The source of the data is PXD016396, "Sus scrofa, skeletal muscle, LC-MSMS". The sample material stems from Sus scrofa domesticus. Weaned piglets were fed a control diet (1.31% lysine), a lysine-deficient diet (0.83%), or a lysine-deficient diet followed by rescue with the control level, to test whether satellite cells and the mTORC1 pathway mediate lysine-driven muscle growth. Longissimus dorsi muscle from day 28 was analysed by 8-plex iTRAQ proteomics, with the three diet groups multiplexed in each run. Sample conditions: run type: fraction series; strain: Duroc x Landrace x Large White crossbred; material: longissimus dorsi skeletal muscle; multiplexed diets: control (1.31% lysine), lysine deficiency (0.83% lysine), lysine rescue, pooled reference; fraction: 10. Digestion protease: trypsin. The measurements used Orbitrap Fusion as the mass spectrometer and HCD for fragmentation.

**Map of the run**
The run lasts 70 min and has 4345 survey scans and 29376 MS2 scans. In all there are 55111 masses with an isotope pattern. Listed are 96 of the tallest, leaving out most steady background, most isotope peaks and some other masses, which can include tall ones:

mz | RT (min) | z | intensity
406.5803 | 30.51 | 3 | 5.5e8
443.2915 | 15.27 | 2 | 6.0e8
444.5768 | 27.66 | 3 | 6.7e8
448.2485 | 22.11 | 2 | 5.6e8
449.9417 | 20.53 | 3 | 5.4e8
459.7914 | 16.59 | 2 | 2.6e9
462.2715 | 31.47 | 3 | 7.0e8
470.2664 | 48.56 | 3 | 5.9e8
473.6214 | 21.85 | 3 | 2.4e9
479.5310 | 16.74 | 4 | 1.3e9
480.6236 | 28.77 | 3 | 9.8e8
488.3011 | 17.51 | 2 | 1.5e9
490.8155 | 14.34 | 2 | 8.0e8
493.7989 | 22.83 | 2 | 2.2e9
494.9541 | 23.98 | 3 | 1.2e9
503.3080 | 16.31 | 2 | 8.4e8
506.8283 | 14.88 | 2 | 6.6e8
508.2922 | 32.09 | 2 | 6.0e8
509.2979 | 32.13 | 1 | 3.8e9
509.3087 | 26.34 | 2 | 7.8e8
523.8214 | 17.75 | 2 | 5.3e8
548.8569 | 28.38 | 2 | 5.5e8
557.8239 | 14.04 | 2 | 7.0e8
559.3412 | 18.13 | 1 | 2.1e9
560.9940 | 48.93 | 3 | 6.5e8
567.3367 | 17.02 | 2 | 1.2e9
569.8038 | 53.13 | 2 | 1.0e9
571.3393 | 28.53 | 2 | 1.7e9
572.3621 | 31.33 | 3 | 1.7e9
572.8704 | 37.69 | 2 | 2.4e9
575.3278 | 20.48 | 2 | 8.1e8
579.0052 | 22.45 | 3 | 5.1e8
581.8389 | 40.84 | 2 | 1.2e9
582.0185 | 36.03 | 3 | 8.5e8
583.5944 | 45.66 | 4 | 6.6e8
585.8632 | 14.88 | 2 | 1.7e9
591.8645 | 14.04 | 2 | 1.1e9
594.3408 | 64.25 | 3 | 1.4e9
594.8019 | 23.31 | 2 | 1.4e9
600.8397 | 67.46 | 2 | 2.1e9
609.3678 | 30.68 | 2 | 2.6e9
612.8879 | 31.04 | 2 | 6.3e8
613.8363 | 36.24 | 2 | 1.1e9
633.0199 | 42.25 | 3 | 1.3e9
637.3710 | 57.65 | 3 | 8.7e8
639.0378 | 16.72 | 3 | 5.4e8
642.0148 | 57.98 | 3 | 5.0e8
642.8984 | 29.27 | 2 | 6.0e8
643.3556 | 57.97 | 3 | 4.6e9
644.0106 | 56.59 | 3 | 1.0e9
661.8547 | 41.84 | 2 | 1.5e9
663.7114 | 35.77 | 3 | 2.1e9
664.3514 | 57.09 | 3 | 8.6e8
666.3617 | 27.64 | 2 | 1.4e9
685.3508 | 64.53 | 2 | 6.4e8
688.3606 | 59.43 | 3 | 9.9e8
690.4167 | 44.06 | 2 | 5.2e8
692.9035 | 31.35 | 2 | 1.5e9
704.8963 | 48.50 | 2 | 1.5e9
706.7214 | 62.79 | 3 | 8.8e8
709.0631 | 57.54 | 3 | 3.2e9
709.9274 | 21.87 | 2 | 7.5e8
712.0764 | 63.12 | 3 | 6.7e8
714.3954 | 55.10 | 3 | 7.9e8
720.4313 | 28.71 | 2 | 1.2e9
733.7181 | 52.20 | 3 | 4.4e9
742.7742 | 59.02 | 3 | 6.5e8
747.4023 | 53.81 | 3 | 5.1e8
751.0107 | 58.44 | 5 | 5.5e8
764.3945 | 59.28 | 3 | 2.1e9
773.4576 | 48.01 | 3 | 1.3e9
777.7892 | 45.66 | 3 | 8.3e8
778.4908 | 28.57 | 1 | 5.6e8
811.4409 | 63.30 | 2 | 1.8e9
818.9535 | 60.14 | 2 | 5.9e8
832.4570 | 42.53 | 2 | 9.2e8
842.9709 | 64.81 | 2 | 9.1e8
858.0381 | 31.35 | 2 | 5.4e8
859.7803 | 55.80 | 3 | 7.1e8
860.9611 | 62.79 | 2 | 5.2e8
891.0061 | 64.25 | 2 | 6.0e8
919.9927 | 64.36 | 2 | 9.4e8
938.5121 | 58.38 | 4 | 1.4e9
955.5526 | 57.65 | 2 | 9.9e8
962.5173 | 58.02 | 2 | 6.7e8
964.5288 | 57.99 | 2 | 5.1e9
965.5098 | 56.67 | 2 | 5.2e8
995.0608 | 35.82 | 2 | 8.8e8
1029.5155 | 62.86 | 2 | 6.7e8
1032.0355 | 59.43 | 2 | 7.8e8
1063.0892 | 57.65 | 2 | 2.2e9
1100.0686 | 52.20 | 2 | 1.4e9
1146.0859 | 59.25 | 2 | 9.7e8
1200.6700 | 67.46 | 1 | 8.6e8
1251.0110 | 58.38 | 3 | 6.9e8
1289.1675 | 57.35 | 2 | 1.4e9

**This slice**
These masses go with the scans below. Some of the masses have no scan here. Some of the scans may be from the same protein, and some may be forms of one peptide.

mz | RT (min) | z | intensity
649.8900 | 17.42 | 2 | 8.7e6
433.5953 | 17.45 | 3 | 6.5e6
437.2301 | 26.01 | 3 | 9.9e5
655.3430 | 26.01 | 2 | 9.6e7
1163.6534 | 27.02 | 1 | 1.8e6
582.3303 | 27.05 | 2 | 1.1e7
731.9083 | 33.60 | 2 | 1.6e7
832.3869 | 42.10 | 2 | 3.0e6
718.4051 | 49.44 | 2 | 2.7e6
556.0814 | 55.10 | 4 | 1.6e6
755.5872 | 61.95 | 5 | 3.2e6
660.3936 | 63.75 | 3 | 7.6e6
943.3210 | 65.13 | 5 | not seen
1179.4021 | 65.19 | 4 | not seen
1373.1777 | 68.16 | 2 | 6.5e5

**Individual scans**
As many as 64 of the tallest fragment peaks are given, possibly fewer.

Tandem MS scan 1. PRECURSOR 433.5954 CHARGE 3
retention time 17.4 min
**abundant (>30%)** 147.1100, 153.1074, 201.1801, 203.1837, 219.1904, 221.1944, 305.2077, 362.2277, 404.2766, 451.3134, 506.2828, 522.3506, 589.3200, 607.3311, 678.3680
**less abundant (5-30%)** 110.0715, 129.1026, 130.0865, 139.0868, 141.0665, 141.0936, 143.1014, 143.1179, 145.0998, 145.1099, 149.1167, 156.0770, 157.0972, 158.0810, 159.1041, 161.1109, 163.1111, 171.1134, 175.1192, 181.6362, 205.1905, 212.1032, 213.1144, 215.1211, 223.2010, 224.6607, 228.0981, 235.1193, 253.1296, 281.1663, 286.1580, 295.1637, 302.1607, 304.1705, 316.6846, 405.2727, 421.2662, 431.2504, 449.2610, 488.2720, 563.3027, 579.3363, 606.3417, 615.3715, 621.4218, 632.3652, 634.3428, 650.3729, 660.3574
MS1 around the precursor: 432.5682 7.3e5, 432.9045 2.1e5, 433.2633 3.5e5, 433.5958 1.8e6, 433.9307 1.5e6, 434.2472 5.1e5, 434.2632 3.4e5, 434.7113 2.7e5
Peak labels:
305.2077: tag ion
362.2277: b1
421.2662: a2
431.2504: b2-H2O
449.2610: b2
451.3134: y1
488.2720: b3-H2O
506.2828: b3
522.3506: y2
579.3363: a4
589.3200: b4-H2O
607.3311: b4
621.4218: y3
650.3729: a5
660.3574: b5-H2O
678.3680: b5
Putative peptide: (+304.21)-GSGTAVAK(+304.21) 0.90
Protein: Calcium-transporting ATPase (ATP2A1, A0A8D1AY45) (or a close relative)

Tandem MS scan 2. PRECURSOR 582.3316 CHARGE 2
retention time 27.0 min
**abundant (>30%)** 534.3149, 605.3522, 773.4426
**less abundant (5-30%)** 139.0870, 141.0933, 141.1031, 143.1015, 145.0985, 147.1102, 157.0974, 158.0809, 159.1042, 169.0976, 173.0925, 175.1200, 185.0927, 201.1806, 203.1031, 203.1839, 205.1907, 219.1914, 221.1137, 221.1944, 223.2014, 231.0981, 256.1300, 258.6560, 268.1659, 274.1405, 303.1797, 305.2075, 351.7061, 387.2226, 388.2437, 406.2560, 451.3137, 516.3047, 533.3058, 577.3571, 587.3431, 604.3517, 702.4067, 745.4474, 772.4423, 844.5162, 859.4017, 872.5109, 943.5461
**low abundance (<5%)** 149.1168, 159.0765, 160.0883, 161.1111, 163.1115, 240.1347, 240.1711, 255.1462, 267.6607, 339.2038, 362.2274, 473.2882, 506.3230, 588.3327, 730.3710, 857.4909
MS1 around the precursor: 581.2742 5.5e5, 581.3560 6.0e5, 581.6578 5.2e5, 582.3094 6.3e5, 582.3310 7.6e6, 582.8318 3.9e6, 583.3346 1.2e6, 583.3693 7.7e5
Peak labels:
141.1031: int(AP-CO)
169.0976: int(AP)
173.0925: int(AT)
203.1031: y2-H2O
221.1137: y2
240.1347: int(APA)
268.1659: int(PAV)
274.1405: y3-H2O
339.2038: int(APAV)
406.2560: b1
506.3230: a2
516.3047: b2-H2O
534.3149: b2
577.3571: a3
587.3431: b3-H2O
588.3327: b3-NH3
605.3522: b3
702.4067: b4
745.4474: a5
773.4426: b5
844.5162: a6
872.5109: b6
943.5461: b7
Putative peptide: (+304.21)-TQAPAVATT 0.99
Protein: Small ribosomal subunit protein uS5 (RPS2, A0A8D0NC99)

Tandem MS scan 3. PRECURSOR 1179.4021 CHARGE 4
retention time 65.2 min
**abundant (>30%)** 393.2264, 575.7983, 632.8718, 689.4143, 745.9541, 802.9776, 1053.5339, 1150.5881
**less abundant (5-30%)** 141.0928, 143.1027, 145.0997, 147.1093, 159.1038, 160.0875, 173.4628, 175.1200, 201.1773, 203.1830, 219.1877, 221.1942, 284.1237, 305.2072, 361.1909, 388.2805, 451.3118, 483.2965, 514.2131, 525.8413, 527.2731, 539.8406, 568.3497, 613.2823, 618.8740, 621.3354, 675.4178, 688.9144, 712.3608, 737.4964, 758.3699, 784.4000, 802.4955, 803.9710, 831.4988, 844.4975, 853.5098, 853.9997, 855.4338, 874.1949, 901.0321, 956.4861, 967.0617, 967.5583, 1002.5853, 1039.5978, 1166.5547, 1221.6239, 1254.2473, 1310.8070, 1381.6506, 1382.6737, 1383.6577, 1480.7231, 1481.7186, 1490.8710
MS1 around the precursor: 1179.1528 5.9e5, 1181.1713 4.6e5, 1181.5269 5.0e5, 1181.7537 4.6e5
Peak labels:
175.1200: y1
284.1237: int(PAD)
393.2264: y3
483.2965: b3²⁺
514.2131: int(PADTE)
527.2731: y9²⁺
539.8406: b4²⁺
568.3497: b5²⁺
575.7983: y10²⁺
613.2823: int(PADTEV)
621.3354: y5
632.8718: b6²⁺
689.4143: b7²⁺
745.9541: b8²⁺
784.4000: y6
802.9776: b9²⁺
844.4975: b10-H2O²⁺
853.5098: b10²⁺
855.4338: y7
874.1949: b16³⁺
901.0321: b11-H2O²⁺
956.4861: y8
967.0617: b12²⁺
967.5583: b12²⁺+i
1002.5853: b13²⁺
1053.5339: y9
1150.5881: y10
1221.6239: y11
1254.2473: b15²⁺
1310.8070: b16²⁺
1381.6506: y12
1480.7231: y13
1481.7186: y13+i
Putative peptide: (+304.21)-K(+304.21)NNLGELINTLNAAK(+304.21)LPADTEVVC(+57.02)APPTAYIDFAR at M+2 0.99
Protein: Triosephosphate isomerase (TPI1, Q29371)

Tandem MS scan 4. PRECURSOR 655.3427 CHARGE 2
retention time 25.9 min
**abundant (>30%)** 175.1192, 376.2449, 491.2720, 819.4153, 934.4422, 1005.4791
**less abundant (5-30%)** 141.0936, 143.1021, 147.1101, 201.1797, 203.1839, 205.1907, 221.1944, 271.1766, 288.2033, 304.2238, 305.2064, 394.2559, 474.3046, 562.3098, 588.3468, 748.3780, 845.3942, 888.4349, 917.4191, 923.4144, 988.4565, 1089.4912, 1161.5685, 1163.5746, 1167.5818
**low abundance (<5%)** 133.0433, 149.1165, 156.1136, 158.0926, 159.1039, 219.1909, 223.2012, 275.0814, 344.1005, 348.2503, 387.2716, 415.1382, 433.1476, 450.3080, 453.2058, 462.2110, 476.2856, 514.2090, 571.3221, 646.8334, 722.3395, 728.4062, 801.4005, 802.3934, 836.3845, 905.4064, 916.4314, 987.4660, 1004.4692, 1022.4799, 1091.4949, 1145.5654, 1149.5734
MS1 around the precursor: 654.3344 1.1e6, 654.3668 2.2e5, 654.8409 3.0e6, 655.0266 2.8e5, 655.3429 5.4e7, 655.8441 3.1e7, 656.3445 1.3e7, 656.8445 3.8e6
Peak labels:
133.0433: immonium C(cam)
158.0926: y1-NH3
175.1192: y1
271.1766: y2-NH3
275.0814: int(C(+57.02)N)
288.2033: y2
348.2503: a1
376.2449: b1
387.2716: y3
433.1476: int(AC(+57.02)NS)
474.3046: y4
491.2720: b2
562.3098: b3
571.3221: y5-NH3
588.3468: y5
646.8334: prec-NH3²⁺
722.3395: b4
748.3780: y6
801.4005: y7-H2O
802.3934: y7-NH3
819.4153: y7
836.3845: b5
905.4064: b6-H2O
916.4314: y8-H2O
917.4191: y8-NH3
923.4144: b6
934.4422: y8
1004.4692: b7-H2O
1022.4799: b7
Putative peptide: (+304.21)-AN(+0.98)AC(+57.02)NSVIR 0.99
Protein: Calcium-transporting ATPase (ATP2A1, A0A8D1AY45)

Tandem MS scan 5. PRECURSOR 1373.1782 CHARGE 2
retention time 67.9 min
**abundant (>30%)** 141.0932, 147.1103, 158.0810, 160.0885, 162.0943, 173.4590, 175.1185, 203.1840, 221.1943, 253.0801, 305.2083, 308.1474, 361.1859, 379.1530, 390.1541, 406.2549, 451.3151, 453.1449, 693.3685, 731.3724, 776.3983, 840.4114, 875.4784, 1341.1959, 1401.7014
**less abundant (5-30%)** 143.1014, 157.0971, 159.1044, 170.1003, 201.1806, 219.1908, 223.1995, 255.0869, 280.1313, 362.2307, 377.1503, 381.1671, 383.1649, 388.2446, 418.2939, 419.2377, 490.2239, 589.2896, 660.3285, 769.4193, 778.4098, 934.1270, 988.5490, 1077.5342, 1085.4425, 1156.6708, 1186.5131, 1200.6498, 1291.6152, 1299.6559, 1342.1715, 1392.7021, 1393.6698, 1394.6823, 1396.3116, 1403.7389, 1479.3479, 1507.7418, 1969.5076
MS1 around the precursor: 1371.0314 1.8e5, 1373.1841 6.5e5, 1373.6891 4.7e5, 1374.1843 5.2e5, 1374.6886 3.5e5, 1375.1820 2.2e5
Peak labels:
175.1185: y1
361.1859: y3
406.2549: b1
490.2239: y4
589.2896: y5
660.3285: y6
693.3685: b4
731.3724: y7
840.4114: b5
875.4784: b6-CH4SO
1392.7021: y13
1507.7418: y14
Putative peptide: (+304.21)-TASEM(+15.99)VLADDNFSTIVAAVEEGR 0.99
Protein: Calcium-transporting ATPase (ATP2A1, A0A8D1AY45)

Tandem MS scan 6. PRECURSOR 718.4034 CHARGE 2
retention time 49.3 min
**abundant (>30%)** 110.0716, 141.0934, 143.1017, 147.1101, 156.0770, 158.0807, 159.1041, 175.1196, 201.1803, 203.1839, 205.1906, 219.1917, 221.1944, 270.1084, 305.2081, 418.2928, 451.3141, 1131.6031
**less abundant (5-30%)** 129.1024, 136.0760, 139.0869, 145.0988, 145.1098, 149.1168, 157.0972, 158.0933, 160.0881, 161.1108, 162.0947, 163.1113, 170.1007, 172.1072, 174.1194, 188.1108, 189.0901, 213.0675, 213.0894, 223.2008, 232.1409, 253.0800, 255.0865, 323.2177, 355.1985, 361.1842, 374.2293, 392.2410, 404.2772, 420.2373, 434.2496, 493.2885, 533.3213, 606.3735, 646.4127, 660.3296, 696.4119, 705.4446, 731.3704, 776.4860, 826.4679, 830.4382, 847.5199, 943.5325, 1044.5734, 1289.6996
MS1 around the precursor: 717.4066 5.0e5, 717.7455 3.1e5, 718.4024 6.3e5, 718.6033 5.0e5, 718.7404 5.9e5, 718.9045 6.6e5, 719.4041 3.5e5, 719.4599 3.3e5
Compared with scan 5, this peptide measures about 1309.55 Da lighter. The peaks in common include that scan's y1, y3, y6 and y7.
Peak labels:
158.0933: y1-NH3
175.1196: y1
232.1409: y2
361.1842: y3
392.2410: b1
493.2885: b2
606.3735: b3
660.3296: y6
705.4446: b4
731.3704: y7
776.4860: b5
830.4382: y8
847.5199: b6
943.5325: y9
1044.5734: y10
Putative peptide: (+304.21)-STIVAAVEEGR 0.99
Protein: Calcium-transporting ATPase (ATP2A1, A0A8D1AY45)

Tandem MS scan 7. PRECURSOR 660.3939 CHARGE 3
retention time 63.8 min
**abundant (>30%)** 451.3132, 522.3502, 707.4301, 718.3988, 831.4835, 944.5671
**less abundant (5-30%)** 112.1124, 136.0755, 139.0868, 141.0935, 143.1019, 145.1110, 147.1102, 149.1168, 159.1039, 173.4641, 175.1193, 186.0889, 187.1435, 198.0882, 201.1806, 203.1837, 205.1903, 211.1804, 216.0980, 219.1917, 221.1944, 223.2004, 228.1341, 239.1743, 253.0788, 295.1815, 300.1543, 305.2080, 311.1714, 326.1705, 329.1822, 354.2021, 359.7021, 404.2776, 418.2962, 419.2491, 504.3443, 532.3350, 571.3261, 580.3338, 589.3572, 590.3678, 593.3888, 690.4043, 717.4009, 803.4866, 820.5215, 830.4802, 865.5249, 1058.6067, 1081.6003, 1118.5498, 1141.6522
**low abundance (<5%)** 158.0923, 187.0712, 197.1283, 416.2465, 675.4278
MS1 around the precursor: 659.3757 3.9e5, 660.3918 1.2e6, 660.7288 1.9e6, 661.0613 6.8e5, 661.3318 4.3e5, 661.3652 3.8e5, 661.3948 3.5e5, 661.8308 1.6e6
Peak labels:
187.0712: int(GE)
216.0980: int(NT)
228.1341: int(IN)
300.1543: int(LGE)
305.2080: tag ion
311.1714: int(INT-H2O)
329.1822: int(INT)
419.2491: b1
451.3132: y1
504.3443: a2
522.3502: y2
532.3350: b2
589.3572: b3
593.3888: y3
690.4043: y4-NH3
707.4301: y4
718.3988: b4
803.4866: y5-NH3
820.5215: y5
831.4835: b5
944.5671: b6
1058.6067: b7
1141.6522: b8-H2O
Putative peptide: (+304.21)-NLGELINTLNAAK(+304.21) 0.99
Protein: Triosephosphate isomerase (TPI1, Q29371)

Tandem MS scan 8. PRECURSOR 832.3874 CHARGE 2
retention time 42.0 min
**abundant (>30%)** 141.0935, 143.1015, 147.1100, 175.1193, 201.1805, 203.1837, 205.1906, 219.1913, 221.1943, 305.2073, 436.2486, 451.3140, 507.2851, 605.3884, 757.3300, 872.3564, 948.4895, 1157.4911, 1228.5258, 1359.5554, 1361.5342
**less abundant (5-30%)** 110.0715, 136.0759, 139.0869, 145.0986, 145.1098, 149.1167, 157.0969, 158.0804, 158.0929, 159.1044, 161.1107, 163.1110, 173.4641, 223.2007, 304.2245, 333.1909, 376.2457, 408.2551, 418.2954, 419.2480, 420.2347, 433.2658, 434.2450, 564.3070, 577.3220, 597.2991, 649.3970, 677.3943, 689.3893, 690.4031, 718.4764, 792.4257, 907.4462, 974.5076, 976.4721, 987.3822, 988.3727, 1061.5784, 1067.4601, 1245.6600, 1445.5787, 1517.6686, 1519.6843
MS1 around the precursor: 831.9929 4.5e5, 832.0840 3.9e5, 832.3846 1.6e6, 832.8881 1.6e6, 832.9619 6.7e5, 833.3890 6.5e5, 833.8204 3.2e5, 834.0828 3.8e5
Peak labels:
136.0759: immonium Y
158.0929: y1-NH3
175.1193: y1
333.1909: y3
408.2551: a1
436.2486: b1
507.2851: b2
564.3070: b3
597.2991: y5
649.3970: a4
677.3943: b4
757.3300: y6
792.4257: b5
872.3564: y7
907.4462: b6
987.3822: y8
1157.4911: y10
1228.5258: y11
Putative peptide: (+304.21)-MAGIDDC(+57.02)YTSAR 0.99
Protein: Small ribosomal subunit protein uS5 (RPS2, A0A8D0NC99)

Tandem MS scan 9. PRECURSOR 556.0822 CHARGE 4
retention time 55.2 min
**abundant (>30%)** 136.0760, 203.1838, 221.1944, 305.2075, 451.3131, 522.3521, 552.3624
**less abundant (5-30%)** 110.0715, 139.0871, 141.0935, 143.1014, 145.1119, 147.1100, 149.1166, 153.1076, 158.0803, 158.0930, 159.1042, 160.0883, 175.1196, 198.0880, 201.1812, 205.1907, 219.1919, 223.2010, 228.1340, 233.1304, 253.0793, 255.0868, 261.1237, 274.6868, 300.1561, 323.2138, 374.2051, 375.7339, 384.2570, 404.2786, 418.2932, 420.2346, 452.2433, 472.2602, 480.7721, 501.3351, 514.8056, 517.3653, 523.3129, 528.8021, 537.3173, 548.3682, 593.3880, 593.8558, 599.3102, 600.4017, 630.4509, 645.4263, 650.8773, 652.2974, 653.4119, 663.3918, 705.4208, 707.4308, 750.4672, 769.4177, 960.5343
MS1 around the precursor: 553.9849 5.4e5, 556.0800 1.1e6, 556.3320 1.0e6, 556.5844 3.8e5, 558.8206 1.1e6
Relative to scan 7, the neutral mass is about 242.14 Da heavier. The peaks in common include that scan's y1, y2, y3 and y4. Moved by the same mass: that scan's b4 to 960.5343 (b6 here).
Peak labels:
300.1561: int(LGE)
451.3131: y1
472.2602: b6-NH3²⁺
480.7721: b6²⁺
522.3521: y2
528.8021: b7-NH3²⁺
537.3173: b7²⁺
593.3880: y3
593.8558: b8²⁺
650.8773: b9²⁺
707.4308: y4
960.5343: b6
Putative peptide: K(+304.21)NNLGELINTLNAAK(+304.21) 0.70; alternatively (+304.21)-KNNLGELINTLNAAK(+304.21) 0.25
Too few site-determining ions to place the modification firmly.
Protein: Triosephosphate isomerase (TPI1, Q29371)

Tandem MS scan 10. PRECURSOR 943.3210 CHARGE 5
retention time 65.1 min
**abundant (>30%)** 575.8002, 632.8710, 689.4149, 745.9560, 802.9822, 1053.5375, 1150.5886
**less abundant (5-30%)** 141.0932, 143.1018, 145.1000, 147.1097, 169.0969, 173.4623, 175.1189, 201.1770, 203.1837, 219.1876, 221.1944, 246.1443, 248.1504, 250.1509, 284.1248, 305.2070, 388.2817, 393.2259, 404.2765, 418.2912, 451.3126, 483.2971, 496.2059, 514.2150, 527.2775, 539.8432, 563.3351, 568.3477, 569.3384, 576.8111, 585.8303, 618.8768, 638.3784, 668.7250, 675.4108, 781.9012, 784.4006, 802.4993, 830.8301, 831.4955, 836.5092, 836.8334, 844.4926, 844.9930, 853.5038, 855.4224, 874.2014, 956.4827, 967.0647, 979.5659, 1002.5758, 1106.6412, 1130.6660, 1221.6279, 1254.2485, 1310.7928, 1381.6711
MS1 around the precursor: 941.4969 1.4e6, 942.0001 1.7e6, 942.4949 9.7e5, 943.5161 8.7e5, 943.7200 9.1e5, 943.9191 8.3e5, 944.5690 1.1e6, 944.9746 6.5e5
Peak labels:
169.0969: int(PA)
175.1189: y1
284.1248: int(PAD)
393.2259: y3
483.2971: b3²⁺
514.2150: int(PADTE)
527.2775: y9²⁺
539.8432: b4²⁺
568.3477: b5²⁺
575.8002: y10²⁺
632.8710: b6²⁺
689.4149: b7²⁺
745.9560: b8²⁺
781.9012: y14-NH3²⁺
784.4006: y6
802.9822: b9²⁺
836.5092: b15³⁺
844.4926: b10-H2O²⁺
844.9930: b10-NH3²⁺
853.5038: b10²⁺
855.4224: y7
874.2014: b16³⁺
956.4827: y8
967.0647: b12²⁺
1002.5758: b13²⁺
1053.5375: y9
1150.5886: y10
1221.6279: y11
1254.2485: b15²⁺
1310.7928: b16²⁺
1381.6711: y12
Putative peptide: (+304.21)-K(+304.21)NNLGELINTLNAAK(+304.21)LPADTEVVC(+57.02)APPTAYIDFAR 0.99
Protein: Triosephosphate isomerase (TPI1, Q29371)

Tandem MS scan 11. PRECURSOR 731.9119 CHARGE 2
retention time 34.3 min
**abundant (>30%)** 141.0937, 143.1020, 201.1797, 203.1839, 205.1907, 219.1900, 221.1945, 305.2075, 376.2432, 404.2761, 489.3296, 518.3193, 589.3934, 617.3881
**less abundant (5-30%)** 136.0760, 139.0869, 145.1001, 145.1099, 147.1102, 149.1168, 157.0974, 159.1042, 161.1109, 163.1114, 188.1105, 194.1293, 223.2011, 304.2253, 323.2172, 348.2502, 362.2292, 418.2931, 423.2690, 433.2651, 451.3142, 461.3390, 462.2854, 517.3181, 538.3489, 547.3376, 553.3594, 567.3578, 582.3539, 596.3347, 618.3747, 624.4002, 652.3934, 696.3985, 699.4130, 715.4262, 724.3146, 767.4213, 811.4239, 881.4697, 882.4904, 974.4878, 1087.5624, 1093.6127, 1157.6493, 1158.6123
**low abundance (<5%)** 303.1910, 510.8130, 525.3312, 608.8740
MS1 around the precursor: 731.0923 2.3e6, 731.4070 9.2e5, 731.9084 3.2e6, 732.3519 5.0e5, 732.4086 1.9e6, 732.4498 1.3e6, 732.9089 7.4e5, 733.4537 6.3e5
Peak labels:
136.0760: immonium Y
348.2502: a1
376.2432: b1
451.3142: y1
461.3390: a2
489.3296: b2
582.3539: y2
624.4002: a3
652.3934: b3
696.3985: y3
767.4213: b4
811.4239: y4
881.4697: b5
974.4878: y5
1087.5624: y6
Putative peptide: (+304.21)-AIYN(+0.98)NMK(+304.21) 0.99
Protein: Calcium-transporting ATPase (ATP2A1, A0A8D1AY45)

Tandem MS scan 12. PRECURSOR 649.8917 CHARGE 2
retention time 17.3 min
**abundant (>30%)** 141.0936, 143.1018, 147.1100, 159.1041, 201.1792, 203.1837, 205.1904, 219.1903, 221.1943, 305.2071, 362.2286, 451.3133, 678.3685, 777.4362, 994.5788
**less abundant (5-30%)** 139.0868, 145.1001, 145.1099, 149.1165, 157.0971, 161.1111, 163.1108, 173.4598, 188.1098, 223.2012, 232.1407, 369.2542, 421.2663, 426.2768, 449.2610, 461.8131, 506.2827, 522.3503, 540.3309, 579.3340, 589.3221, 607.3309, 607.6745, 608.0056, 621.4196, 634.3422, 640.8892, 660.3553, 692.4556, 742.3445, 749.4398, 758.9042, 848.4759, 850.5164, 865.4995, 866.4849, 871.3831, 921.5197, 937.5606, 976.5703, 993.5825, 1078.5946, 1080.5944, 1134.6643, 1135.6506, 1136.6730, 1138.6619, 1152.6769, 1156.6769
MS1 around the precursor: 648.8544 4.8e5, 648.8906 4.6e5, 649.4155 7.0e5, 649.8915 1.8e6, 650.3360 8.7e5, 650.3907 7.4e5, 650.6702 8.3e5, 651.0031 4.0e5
The same neutral mass as scan 1, at another charge and at about the same time. Recurring here: scan 1's b1, b2, b3, b4, b5, y1, y2 and y3.
Peak labels:
362.2286: b1
421.2663: a2
449.2610: b2
451.3133: y1
506.2827: b3
522.3503: y2
579.3340: a4
589.3221: b4-H2O
607.3309: b4
621.4196: y3
640.8892: prec-H2O²⁺
660.3553: b5-H2O
678.3685: b5
692.4556: y4
749.4398: a6
777.4362: b6
848.4759: b7
850.5164: y6
937.5606: y7
Putative peptide: (+304.21)-GSGTAVAK(+304.21) 0.99
Protein: Calcium-transporting ATPase (ATP2A1, A0A8D1AY45) (or a close relative)

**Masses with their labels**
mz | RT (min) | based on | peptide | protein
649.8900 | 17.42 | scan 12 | (+304.21)-GSGTAVAK(+304.21) | ATP2A1 (or a close relative)
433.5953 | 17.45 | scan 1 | (+304.21)-GSGTAVAK(+304.21) | ATP2A1 (or a close relative)
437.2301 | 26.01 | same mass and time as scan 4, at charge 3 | (+304.21)-AN(+0.98)AC(+57.02)NSVIR | ATP2A1
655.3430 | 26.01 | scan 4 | (+304.21)-AN(+0.98)AC(+57.02)NSVIR | ATP2A1
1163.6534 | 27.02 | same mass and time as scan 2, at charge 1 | (+304.21)-TQAPAVATT | RPS2
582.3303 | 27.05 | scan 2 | (+304.21)-TQAPAVATT | RPS2
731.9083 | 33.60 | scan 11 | (+304.21)-AIYN(+0.98)NMK(+304.21) | ATP2A1
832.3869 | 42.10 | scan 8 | (+304.21)-MAGIDDC(+57.02)YTSAR | RPS2
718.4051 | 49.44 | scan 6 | (+304.21)-STIVAAVEEGR | ATP2A1
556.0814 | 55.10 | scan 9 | K(+304.21)NNLGELINTLNAAK(+304.21) (site uncertain) | TPI1
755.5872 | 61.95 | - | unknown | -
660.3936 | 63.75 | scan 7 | (+304.21)-NLGELINTLNAAK(+304.21) | TPI1
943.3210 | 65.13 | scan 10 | (+304.21)-K(+304.21)NNLGELINTLNAAK(+304.21)LPADTEVVC(+57.02)APPTAYIDFAR | TPI1
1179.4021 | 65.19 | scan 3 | (+304.21)-K(+304.21)NNLGELINTLNAAK(+304.21)LPADTEVVC(+57.02)APPTAYIDFAR at M+2 | TPI1
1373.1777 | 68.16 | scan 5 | (+304.21)-TASEM(+15.99)VLADDNFSTIVAAVEEGR | ATP2A1

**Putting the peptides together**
- Scans 1, 4, 5, 6, 11 and 12: 5 peptides of Calcium-transporting ATPase (ATP2A1, A0A8D1AY45). These scans cover residues 468-476 and 720-757 of its 1078 residues. 1 of the peptides could also come from a close relative.
- Scans 2 and 8: 2 peptides of Small ribosomal subunit protein uS5 (RPS2, A0A8D0NC99). These scans cover residues 293-304 and 362-370 of its 370 residues.
- Scans 3, 7, 9 and 10: 3 peptides of Triosephosphate isomerase (TPI1, Q29371). These scans cover residues 19-53 of its 248 residues.